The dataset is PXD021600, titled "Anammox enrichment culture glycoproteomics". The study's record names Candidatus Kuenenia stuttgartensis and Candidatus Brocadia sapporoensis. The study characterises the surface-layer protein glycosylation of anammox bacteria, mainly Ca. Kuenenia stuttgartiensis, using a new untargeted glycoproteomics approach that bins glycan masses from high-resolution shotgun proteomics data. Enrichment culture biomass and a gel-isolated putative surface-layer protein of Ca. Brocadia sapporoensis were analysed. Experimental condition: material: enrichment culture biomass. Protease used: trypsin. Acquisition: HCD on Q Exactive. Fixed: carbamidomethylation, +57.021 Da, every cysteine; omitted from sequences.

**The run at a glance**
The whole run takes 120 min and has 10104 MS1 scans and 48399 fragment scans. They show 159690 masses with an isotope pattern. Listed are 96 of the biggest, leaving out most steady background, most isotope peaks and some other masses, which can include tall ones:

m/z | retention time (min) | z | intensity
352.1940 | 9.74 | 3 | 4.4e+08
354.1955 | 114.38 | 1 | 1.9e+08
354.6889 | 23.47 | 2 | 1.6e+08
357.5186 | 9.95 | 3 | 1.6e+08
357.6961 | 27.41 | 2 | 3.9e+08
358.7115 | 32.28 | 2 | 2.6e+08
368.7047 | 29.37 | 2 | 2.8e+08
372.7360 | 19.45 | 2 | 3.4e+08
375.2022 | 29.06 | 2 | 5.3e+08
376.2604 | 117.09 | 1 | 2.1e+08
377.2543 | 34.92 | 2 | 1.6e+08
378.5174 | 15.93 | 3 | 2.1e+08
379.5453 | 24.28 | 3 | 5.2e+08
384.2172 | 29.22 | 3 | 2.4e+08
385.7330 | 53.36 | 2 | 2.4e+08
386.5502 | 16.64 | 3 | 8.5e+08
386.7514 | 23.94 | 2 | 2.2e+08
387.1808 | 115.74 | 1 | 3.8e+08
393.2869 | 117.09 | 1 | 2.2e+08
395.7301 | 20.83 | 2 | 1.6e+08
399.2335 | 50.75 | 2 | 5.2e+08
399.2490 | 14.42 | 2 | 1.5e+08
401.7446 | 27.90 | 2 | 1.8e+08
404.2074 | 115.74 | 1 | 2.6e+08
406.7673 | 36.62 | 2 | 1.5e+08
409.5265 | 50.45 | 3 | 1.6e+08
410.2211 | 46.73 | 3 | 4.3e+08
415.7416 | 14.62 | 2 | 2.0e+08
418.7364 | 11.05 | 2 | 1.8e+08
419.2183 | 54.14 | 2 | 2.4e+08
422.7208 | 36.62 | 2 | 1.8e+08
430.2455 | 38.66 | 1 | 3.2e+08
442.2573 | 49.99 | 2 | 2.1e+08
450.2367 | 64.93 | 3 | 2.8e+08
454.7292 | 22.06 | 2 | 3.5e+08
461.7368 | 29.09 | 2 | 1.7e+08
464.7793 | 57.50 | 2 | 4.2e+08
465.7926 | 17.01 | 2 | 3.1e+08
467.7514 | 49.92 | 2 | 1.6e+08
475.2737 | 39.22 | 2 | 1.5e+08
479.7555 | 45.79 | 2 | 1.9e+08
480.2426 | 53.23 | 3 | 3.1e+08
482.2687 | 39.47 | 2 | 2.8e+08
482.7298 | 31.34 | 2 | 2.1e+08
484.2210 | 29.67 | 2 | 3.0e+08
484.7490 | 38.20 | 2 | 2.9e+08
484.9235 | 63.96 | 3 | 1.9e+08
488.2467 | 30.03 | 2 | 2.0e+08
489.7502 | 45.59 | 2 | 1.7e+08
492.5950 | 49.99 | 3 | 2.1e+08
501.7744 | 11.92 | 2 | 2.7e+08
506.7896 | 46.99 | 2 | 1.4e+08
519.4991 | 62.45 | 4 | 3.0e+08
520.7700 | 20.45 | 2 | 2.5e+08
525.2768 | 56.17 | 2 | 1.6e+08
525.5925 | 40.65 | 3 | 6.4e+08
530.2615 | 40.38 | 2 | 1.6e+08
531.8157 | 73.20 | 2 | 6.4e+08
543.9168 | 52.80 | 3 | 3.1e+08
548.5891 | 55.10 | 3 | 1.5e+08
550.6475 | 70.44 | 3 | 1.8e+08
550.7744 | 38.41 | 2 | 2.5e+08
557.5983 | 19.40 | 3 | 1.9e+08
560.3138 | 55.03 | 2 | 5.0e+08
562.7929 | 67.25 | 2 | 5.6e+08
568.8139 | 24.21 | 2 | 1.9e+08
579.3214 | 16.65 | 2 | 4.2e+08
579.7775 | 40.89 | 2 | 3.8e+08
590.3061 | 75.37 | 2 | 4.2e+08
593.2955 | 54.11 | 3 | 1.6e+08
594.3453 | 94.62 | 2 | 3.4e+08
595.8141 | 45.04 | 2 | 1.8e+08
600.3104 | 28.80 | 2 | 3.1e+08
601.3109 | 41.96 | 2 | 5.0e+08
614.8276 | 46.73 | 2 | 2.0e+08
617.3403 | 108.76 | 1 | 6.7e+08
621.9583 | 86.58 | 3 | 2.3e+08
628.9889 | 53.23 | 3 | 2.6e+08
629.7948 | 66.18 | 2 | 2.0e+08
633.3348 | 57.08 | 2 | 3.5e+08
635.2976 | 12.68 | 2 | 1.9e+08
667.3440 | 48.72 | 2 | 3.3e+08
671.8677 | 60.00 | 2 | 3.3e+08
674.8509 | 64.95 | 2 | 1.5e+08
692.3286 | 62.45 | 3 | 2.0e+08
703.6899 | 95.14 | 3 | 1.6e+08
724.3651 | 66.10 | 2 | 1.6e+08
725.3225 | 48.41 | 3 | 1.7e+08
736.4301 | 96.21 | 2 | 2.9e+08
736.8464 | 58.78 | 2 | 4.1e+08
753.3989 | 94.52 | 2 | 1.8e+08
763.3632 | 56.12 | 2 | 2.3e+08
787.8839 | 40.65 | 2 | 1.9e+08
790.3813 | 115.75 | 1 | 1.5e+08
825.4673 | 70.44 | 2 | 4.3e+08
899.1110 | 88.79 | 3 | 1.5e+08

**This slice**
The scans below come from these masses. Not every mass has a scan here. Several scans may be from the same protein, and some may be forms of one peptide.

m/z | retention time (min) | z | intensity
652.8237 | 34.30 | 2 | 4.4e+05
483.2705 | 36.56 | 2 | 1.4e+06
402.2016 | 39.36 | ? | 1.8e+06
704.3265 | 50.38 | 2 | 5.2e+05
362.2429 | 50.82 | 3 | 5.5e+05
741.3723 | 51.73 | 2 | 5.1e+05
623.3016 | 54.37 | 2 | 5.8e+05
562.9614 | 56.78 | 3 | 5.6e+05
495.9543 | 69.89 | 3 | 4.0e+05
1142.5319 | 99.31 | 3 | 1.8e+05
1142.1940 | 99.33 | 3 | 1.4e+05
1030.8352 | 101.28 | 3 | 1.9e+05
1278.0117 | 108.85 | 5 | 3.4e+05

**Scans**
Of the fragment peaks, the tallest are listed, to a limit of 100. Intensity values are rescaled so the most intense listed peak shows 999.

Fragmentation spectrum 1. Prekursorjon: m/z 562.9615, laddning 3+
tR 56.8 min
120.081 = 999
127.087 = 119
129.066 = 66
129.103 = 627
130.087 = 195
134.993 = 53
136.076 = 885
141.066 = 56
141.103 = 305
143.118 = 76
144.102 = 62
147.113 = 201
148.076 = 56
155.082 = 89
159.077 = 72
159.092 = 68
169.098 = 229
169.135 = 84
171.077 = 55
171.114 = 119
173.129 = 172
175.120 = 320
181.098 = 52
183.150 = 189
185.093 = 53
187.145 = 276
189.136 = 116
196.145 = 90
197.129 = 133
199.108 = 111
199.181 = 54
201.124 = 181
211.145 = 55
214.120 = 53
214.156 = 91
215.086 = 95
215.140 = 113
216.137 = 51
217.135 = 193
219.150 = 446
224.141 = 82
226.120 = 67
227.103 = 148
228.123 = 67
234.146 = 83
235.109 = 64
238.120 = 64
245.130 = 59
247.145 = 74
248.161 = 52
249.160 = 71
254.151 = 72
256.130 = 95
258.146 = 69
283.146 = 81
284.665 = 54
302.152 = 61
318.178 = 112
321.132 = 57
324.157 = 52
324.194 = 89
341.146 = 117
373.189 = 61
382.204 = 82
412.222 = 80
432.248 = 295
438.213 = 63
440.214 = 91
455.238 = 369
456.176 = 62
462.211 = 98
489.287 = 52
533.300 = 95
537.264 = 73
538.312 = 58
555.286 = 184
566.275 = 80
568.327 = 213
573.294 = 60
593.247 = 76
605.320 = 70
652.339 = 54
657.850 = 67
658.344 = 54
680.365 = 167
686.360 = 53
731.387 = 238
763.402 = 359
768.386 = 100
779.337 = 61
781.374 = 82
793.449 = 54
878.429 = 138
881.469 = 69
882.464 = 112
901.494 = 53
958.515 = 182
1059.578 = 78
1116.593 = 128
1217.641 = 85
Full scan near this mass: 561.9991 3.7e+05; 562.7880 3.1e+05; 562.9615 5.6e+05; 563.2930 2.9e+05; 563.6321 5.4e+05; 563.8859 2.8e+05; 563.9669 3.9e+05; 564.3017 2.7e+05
Proposed sequence: APFGPTGTGGLYIHE(me)R
Certainty: 80%
Competing matches: APFGPTGTGGLYIHER(me), probability 5%
Ions assigned, assuming the first: 175.12 (y1), 318.18 (y2), 455.24 (y3), 228.12 (y3²⁺), 568.33 (y4), 284.67 (y4²⁺), 731.39 (y5), 901.49 (y7), 958.52 (y8), 1116.59 (y10), 1217.64 (y11), 657.85 (y12²⁺), 686.36 (y13²⁺), 169.10 (b2), 373.19 (b4), 438.21 (y3-NH3), 141.10 (a2), 238.12 (GPT-H2O internal), 256.13 (GPT internal), 302.15 (PFG internal), 120.08 (immonium F), 136.08 (immonium Y)

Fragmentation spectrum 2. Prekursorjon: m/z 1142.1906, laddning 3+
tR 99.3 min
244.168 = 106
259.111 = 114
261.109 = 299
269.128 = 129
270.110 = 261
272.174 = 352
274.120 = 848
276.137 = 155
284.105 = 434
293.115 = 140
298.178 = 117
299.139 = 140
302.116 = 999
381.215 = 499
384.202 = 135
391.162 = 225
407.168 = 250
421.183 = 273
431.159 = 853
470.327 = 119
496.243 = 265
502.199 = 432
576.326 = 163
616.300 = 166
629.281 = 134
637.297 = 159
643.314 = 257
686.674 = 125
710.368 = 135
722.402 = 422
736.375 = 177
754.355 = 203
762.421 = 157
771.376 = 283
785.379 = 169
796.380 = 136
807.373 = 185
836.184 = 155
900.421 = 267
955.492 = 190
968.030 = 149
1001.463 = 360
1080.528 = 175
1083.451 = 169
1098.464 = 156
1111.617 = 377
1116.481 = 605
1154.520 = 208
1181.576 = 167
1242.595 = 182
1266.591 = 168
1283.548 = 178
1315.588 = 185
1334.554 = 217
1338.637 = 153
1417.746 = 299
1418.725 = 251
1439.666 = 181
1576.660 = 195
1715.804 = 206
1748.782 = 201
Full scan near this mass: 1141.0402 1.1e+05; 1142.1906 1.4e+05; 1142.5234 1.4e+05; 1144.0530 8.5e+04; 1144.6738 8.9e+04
Proposed sequence: NEFFAYHENYQEYEAAPLSASEASVCGLVK selected as M+1
Certainty: 35%
Competing matches: NEFFAYHEN(deam)YQEYEAAPLSASEASVCGLVK, probability 15%; ELYDSGDYYKDCYKSGTVTVSKPVM(ox)ETATT, probability 15%; NEFFAYHENYQ(deam)EYEAAPLSASEASVCGLVK, probability 5%
Ions assigned, assuming the first: 576.33 (y5), 762.42 (y7), 1417.75 (y14), 391.16 (b3), 736.38 (y15-NH3²⁺)

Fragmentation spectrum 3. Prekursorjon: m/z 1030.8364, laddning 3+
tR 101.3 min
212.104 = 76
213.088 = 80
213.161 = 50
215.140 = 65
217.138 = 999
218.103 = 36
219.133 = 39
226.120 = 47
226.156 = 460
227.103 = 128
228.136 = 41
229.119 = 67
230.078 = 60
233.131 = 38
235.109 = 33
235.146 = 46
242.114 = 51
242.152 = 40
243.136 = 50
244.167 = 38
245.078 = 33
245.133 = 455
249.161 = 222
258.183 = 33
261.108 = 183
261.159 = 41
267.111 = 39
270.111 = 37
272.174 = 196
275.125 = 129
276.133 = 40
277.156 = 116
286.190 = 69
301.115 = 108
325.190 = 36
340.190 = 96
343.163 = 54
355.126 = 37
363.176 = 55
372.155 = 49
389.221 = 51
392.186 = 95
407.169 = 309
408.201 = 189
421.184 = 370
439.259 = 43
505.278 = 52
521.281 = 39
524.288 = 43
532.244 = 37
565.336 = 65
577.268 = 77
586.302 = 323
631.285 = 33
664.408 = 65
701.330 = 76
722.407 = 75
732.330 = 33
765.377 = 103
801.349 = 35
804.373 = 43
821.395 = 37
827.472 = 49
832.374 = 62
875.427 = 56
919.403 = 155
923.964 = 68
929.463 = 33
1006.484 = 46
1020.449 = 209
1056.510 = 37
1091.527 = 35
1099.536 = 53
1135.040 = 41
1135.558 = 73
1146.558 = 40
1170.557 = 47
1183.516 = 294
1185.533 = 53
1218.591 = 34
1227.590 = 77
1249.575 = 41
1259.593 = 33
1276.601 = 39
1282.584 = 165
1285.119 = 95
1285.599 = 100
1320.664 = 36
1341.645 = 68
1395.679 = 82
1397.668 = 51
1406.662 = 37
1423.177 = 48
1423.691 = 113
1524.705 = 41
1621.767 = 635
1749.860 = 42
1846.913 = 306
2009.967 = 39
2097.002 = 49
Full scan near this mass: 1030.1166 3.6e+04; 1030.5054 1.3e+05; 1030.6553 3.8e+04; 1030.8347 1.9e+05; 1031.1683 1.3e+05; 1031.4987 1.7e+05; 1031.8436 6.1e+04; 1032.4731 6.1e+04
Proposed sequence: MIYLDNAATSYPKPEIVYTSMDTFYR selected as M+1
Certainty: 99%
Ions assigned: 586.30 (y4), 701.33 (y5), 832.37 (y6), 919.40 (y7), 1020.45 (y8), 1183.52 (y9), 1282.58 (y10), 1395.68 (y11), 1524.71 (y12), 1621.77 (y13), 1749.86 (y14), 875.43 (y14²⁺), 1846.91 (y15), 923.96 (y15²⁺), 2009.97 (y16), 2097.00 (y17), 1099.54 (y18²⁺), 1135.04 (y19²⁺), 1170.56 (y20²⁺), 1227.59 (y21²⁺), 1285.12 (y22²⁺), 1341.65 (y23²⁺), 1423.18 (y24²⁺), 245.13 (b2), 408.20 (b3), 521.28 (b4), 821.40 (b7), 1218.59 (y21-H2O²⁺), 1276.60 (y22-NH3²⁺), 804.37 (b7-NH3), 217.14 (a2), 213.16 (IV internal), 215.14 (EI-CO internal), 226.16 (PK internal), 227.10 (PE internal), 229.12 (LD internal), 230.08 (DN internal), 243.14 (EI internal), 249.16 (IY-CO internal), 277.16 (IY internal), 301.12 (DNA internal), 340.19 (PEI internal), 343.16 (LDN internal), 372.16 (DNAA internal), 389.22 (YPK internal), 392.19 (YLD internal), 439.26 (PEIV internal), 565.34 (PKPEI internal), 664.41 (PKPEIV internal), 1423.69 (y24²⁺ M+1)

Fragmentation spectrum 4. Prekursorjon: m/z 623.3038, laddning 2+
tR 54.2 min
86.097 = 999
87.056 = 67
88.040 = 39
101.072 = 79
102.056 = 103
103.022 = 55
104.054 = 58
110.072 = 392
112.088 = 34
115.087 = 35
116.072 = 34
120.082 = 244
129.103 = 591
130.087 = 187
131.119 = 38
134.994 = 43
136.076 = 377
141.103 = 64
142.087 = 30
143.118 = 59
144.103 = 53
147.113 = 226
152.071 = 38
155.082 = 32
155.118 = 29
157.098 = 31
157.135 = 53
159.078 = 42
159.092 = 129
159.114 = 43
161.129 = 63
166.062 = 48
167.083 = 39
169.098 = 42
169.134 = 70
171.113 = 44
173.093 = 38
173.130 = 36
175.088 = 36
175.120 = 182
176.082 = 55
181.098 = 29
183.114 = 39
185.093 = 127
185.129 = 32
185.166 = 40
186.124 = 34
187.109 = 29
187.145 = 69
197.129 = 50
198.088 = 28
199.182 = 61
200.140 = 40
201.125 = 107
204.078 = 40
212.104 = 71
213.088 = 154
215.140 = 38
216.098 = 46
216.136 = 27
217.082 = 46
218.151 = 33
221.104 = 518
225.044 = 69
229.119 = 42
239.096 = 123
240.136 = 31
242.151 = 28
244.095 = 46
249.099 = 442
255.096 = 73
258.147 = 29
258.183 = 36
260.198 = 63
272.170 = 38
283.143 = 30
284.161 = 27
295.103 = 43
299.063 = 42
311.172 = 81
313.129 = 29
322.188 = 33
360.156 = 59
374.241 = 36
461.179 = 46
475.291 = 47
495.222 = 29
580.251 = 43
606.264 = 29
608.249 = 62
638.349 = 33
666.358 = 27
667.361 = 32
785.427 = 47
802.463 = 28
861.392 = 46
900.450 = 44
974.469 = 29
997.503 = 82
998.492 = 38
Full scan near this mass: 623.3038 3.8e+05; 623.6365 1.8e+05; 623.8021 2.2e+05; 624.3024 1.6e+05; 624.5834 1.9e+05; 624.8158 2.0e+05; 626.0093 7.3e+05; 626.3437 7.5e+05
Proposed sequence: (pyro)-QHPDFYTNLK
Certainty: 99%
Ions assigned: 147.11 (y1), 260.20 (y2), 374.24 (y3), 475.29 (y4), 638.35 (y5), 785.43 (y6), 900.45 (y7), 997.50 (y8), 249.10 (b2), 461.18 (b4), 608.25 (b5), 129.10 (y1-H2O), 130.09 (y1-NH3), 221.10 (a2), 580.25 (a5), 185.09 (PD-CO internal), 198.09 (TN-H2O internal), 213.09 (PD internal), 216.10 (TN internal), 360.16 (PDF internal), 86.10 (immonium L/I), 87.06 (immonium N), 88.04 (immonium D), 101.07 (immonium Q), 110.07 (immonium H), 120.08 (immonium F), 136.08 (immonium Y)

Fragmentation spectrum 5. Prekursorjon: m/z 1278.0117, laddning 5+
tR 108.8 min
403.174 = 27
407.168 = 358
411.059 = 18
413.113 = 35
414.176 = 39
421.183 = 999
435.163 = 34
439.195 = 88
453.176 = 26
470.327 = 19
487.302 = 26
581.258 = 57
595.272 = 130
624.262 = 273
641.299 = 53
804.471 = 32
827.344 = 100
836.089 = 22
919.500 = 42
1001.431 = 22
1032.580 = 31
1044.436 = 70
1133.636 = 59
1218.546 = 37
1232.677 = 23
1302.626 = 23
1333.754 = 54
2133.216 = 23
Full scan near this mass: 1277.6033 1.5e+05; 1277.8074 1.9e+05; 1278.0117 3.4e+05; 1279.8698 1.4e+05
Proposed sequence: no peptide assigned

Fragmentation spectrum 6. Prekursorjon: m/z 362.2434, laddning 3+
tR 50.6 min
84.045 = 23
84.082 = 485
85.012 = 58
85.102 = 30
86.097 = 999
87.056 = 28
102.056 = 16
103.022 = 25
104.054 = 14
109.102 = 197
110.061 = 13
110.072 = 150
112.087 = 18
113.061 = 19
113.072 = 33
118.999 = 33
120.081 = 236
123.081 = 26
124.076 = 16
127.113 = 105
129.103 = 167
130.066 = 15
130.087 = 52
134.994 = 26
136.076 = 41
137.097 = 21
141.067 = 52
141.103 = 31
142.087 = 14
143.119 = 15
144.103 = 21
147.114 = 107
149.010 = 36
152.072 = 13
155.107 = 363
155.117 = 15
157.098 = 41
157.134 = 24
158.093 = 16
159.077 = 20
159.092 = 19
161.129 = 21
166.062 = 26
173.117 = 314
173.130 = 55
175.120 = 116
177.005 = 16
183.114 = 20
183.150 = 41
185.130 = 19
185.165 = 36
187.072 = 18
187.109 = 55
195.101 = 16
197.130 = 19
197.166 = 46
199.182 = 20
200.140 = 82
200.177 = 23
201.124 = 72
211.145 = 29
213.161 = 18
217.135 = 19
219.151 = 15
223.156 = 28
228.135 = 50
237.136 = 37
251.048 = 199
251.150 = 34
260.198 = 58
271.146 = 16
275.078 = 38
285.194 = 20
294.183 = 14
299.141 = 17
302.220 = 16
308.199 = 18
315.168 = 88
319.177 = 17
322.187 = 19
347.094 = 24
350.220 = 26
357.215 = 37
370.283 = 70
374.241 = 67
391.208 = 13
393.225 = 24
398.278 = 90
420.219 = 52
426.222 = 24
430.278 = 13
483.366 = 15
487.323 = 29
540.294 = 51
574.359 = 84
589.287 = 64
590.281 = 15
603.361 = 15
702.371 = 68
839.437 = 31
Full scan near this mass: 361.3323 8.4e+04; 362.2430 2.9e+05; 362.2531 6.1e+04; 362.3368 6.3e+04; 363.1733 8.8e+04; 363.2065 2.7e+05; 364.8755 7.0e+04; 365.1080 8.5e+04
Proposed sequence: KVGILSINIK
Certainty: 99%
Ions assigned: 147.11 (y1), 260.20 (y2), 374.24 (y3), 487.32 (y4), 574.36 (y5), 285.19 (b3), 398.28 (b4), 129.10 (y1-H2O), 130.09 (y1-NH3), 357.22 (y3-NH3), 211.15 (b2-NH3), 200.18 (a2), 370.28 (a4), 315.17 (SIN internal), 84.08 (immonium K-NH3), 86.10 (immonium L/I), 87.06 (immonium N)

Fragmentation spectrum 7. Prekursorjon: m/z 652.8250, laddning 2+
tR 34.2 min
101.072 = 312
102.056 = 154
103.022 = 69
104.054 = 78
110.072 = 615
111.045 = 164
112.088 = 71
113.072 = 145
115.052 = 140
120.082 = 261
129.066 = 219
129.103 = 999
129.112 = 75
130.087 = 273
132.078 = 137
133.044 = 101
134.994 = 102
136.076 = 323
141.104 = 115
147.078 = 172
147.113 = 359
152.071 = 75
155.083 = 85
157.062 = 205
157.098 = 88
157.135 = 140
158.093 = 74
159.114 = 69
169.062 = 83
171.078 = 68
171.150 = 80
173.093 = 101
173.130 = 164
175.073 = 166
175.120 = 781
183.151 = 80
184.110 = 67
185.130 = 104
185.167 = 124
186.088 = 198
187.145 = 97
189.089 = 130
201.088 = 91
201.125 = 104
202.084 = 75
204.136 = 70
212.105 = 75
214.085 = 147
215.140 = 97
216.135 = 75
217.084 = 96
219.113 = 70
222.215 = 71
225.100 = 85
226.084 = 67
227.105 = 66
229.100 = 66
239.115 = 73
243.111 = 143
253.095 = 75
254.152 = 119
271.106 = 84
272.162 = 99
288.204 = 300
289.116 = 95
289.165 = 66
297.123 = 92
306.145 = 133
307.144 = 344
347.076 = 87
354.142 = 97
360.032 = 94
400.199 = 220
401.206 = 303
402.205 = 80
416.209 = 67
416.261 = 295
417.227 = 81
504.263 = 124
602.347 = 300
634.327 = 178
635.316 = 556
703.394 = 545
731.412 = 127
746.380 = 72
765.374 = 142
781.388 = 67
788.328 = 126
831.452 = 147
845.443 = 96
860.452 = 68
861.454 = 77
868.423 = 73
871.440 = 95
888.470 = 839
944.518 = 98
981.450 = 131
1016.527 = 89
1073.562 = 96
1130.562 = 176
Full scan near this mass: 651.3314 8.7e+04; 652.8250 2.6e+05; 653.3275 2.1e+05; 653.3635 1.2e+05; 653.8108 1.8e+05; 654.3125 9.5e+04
Proposed sequence: SSGGQGQTWQIR
Certainty: 99%
Ions assigned: 175.12 (y1), 288.20 (y2), 416.26 (y3), 602.35 (y4), 703.39 (y5), 831.45 (y6), 888.47 (y7), 1016.53 (y8), 1073.56 (y9), 1130.56 (y10), 175.07 (b2), 289.12 (b4), 158.09 (y1-NH3), 871.44 (y7-NH3), 157.06 (b2-H2O), 214.09 (b3-H2O), 271.11 (b4-H2O), 147.08 (a2), 202.08 (SGG internal), 243.11 (GGQ internal), 101.07 (immonium Q), 112.09 (immonium R-NH3)

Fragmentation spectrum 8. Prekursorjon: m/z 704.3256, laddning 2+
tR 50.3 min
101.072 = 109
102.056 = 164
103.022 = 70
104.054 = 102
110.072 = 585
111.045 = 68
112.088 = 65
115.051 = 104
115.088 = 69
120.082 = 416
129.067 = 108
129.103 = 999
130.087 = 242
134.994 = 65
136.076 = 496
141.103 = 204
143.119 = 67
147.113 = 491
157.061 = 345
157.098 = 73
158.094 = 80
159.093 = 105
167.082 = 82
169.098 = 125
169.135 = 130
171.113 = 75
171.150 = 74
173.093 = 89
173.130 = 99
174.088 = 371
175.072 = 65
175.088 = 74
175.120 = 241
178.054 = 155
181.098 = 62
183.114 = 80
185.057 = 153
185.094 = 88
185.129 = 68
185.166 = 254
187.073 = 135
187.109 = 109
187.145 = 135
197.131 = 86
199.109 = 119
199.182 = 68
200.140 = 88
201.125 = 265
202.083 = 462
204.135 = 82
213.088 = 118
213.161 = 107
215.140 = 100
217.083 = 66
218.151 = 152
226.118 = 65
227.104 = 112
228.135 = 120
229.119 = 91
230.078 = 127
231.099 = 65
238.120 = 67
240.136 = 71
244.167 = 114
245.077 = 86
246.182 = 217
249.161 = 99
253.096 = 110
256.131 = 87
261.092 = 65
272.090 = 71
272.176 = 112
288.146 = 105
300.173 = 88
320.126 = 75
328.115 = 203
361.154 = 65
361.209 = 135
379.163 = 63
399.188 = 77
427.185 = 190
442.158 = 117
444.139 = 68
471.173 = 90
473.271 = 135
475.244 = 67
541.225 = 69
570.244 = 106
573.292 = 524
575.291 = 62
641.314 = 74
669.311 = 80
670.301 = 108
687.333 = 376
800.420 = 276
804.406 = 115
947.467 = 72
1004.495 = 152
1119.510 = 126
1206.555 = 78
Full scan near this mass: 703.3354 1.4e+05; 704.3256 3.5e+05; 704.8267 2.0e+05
Proposed sequence: NSSDGFINPDDVK
Certainty: 99%
Ions assigned: 147.11 (y1), 246.18 (y2), 361.21 (y3), 573.29 (y5), 687.33 (y6), 800.42 (y7), 947.47 (y8), 1004.50 (y9), 1119.51 (y10), 1206.56 (y11), 202.08 (b2), 129.10 (y1-H2O), 130.09 (y1-NH3), 669.31 (y6-H2O), 670.30 (y6-NH3), 185.06 (b2-NH3), 272.09 (b3-NH3), 444.14 (b5-NH3), 174.09 (a2), 320.13 (DGF internal), 328.12 (PDD internal), 427.19 (PDDV internal), 442.16 (NPDD internal), 120.08 (immonium F)

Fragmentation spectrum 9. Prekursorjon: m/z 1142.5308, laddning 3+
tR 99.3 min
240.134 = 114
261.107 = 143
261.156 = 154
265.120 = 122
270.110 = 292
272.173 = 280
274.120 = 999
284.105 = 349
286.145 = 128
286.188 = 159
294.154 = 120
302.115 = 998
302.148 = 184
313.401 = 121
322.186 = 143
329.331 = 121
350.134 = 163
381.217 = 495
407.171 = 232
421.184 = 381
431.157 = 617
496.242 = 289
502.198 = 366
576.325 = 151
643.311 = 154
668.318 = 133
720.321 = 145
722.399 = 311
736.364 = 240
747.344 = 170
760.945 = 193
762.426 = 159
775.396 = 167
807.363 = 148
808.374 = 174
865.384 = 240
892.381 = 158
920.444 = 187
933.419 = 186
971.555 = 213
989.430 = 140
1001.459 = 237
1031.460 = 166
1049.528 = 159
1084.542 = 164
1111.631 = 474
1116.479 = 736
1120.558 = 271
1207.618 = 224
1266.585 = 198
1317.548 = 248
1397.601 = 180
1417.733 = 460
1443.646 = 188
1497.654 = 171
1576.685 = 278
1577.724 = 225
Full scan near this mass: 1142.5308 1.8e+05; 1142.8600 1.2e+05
Proposed sequence: NEFFAYHENYQEYEAAPLSASEASVCGLVK selected as M+2
Certainty: 55%
Ions assigned: 576.33 (y5), 762.43 (y7), 1049.53 (y10), 1120.56 (y11), 1207.62 (y12), 1417.73 (y14), 1443.65 (y26²⁺), 736.36 (y15-NH3²⁺)

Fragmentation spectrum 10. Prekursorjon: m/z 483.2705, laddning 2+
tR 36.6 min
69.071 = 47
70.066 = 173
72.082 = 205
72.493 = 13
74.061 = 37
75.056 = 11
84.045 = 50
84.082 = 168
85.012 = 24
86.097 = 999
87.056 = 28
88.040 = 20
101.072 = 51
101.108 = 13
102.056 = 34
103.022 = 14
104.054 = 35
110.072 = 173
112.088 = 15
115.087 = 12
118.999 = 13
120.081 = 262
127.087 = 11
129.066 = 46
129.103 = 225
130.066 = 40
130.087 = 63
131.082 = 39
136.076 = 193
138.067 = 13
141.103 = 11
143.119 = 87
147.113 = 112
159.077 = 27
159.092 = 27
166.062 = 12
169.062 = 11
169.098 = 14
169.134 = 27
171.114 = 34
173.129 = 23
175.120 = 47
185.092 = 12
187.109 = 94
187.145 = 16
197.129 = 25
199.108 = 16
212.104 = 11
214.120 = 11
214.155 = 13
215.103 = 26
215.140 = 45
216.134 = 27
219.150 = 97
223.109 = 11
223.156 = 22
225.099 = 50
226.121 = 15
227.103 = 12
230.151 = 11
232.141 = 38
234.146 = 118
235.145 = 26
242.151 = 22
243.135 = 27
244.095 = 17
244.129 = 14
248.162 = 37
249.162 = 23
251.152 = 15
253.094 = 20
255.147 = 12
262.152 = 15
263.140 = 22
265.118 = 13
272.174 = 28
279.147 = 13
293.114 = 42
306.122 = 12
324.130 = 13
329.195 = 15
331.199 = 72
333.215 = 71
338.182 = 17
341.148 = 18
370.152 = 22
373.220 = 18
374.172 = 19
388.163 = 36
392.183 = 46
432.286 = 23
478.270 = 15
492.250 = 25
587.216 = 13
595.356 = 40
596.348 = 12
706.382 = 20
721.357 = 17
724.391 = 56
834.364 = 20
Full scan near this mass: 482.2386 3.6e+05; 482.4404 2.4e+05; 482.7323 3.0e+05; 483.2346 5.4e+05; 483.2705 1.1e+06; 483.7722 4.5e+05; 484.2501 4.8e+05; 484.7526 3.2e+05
Proposed sequence: AGIEYVVSK
Certainty: 99%
Ions assigned: 147.11 (y1), 234.15 (y2), 333.22 (y3), 432.29 (y4), 724.39 (y6), 129.07 (b2), 242.15 (b3), 129.10 (y1-H2O), 130.09 (y1-NH3), 216.13 (y2-H2O), 706.38 (y6-H2O), 101.07 (a2), 214.16 (a3), 143.12 (GI-CO internal), 169.10 (VS-H2O internal), 171.11 (GI internal), 187.11 (VS internal), 215.14 (IE-CO internal), 235.15 (YV-CO internal), 243.14 (IE internal), 263.14 (YV internal), 265.12 (EY-CO internal), 293.11 (EY internal), 374.17 (EYV-H2O internal), 392.18 (EYV internal), 72.08 (immonium V), 84.05 (immonium E-H2O), 84.08 (immonium K-NH3), 86.10 (immonium L/I), 101.11 (immonium K), 102.06 (immonium E), 136.08 (immonium Y)

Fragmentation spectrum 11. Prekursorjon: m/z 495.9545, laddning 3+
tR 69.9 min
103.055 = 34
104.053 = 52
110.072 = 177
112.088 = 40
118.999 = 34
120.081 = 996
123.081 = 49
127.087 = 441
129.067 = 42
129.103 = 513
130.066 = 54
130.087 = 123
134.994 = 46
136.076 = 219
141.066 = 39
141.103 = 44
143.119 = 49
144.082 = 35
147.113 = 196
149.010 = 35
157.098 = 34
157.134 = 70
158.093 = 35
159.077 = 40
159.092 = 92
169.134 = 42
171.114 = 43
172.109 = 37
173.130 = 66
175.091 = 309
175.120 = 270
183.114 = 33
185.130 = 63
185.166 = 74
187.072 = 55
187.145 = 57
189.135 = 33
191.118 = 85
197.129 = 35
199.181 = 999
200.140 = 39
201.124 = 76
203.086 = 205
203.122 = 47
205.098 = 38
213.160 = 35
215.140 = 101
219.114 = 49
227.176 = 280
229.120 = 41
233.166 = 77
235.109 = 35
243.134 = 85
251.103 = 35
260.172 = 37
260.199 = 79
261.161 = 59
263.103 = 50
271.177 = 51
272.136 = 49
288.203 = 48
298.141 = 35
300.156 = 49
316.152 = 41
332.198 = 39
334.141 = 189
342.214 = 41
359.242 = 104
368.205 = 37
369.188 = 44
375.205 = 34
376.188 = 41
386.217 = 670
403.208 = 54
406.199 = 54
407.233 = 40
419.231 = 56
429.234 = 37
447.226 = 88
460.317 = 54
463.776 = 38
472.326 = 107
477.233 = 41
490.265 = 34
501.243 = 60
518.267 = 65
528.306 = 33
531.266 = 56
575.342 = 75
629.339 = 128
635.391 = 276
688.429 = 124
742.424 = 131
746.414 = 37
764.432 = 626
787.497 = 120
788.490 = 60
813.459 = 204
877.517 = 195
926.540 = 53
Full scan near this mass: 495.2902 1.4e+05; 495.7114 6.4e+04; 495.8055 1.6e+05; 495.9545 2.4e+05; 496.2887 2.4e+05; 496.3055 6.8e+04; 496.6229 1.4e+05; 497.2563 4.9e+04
Proposed sequence: IIADFLAIKDPNR
Certainty: 99%
Ions assigned: 175.12 (y1), 386.22 (y3), 501.24 (y4), 629.34 (y5), 742.42 (y6), 813.46 (y7), 407.23 (y7²⁺), 926.54 (y8), 463.78 (y8²⁺), 227.18 (b2), 158.09 (y1-NH3), 272.14 (y2-NH3), 368.21 (y3-H2O), 369.19 (y3-NH3), 528.31 (y9-H2O²⁺), 199.18 (a2), 300.16 (IAD internal), 332.20 (FLA internal), 334.14 (ADF internal), 376.19 (DFL internal), 447.23 (IADF internal), 112.09 (immonium R-NH3), 120.08 (immonium F)

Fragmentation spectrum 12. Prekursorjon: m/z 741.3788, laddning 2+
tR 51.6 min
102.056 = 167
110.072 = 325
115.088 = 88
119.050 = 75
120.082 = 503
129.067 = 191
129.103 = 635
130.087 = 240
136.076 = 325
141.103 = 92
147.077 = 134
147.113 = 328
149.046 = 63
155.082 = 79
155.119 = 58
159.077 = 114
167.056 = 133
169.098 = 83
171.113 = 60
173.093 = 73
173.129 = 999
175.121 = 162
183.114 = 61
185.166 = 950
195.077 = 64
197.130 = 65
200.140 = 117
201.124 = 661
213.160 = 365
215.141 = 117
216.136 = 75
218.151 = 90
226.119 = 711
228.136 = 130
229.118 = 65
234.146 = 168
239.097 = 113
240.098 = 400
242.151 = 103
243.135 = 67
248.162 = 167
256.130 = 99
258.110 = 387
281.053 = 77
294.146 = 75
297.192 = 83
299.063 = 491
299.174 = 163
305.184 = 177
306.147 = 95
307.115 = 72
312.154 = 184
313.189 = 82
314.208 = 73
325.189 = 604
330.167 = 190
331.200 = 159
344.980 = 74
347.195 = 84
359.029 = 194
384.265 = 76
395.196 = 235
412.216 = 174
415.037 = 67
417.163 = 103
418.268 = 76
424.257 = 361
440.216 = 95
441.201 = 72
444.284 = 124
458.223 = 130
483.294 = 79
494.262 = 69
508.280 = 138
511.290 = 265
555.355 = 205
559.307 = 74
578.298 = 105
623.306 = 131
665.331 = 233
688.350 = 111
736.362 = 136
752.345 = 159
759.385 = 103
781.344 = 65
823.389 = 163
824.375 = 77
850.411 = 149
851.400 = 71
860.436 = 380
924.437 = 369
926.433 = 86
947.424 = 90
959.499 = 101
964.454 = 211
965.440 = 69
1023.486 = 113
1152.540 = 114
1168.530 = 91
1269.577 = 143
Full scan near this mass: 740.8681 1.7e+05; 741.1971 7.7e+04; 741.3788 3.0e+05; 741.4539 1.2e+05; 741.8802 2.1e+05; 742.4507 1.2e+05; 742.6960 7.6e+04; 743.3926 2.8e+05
Proposed sequence: VITGFNNASCLASK
Certainty: 99%
Ions assigned: 147.11 (y1), 234.15 (y2), 305.18 (y3), 418.27 (y4), 578.30 (y5), 665.33 (y6), 736.36 (y7), 850.41 (y8), 964.45 (y9), 1168.53 (y11), 1269.58 (y12), 213.16 (b2), 314.21 (b3), 129.10 (y1-H2O), 130.09 (y1-NH3), 216.14 (y2-H2O), 947.42 (y9-NH3), 185.17 (a2), 306.15 (TGF internal), 120.08 (immonium F)

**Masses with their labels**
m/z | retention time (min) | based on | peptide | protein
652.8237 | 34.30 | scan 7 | SSGGQGQTWQIR | CRISPR-associated protein Cas5 (Q1Q0Z9)
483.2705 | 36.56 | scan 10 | AGIEYVVSK | csdB
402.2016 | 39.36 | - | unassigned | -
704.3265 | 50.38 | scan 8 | NSSDGFINPDDVK | csdB
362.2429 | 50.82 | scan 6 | KVGILSINIK | csdB
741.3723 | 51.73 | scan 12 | VITGFNNASCLASK | CRISPR-associated protein Cas5 (Q1Q0Z9)
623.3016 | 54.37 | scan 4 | (pyro)-QHPDFYTNLK | CRISPR-associated protein Cas5 (Q1Q0Z9)
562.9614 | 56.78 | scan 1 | APFGPTGTGGLYIHE(me)R (site uncertain) | csdB
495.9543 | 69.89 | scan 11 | IIADFLAIKDPNR | csdB
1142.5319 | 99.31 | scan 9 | NEFFAYHENYQEYEAAPLSASEASVCGLVK selected as M+2 (uncertain) | CRISPR-associated protein Cas5 (Q1Q0Z9), if the peptide is right
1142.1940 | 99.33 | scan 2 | NEFFAYHENYQEYEAAPLSASEASVCGLVK selected as M+1 (only a guess) | CRISPR-associated protein Cas5 (Q1Q0Z9), if the peptide is right
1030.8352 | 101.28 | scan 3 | MIYLDNAATSYPKPEIVYTSMDTFYR selected as M+1 | csdB
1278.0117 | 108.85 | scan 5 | unassigned | -

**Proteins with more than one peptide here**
- Scans 1, 3, 6, 8, 10 and 11: 6 peptides of cysteine desulfurase (csdB, Q1Q0I8, Kuenenia stuttgartiensis). These scans cover residues 1-26, 53-65, 120-132, 201-216, 259-267 and 304-313 of its 383 residues.
- Scans 4, 7 and 12: 3 peptides of CRISPR-associated protein Cas5 (KSMBR1_2761, Q1Q0Z9, Kuenenia stuttgartiensis). These scans cover residues 56-65 and 82-107 of its 265 residues. Scans 2 and 9 may belong here too.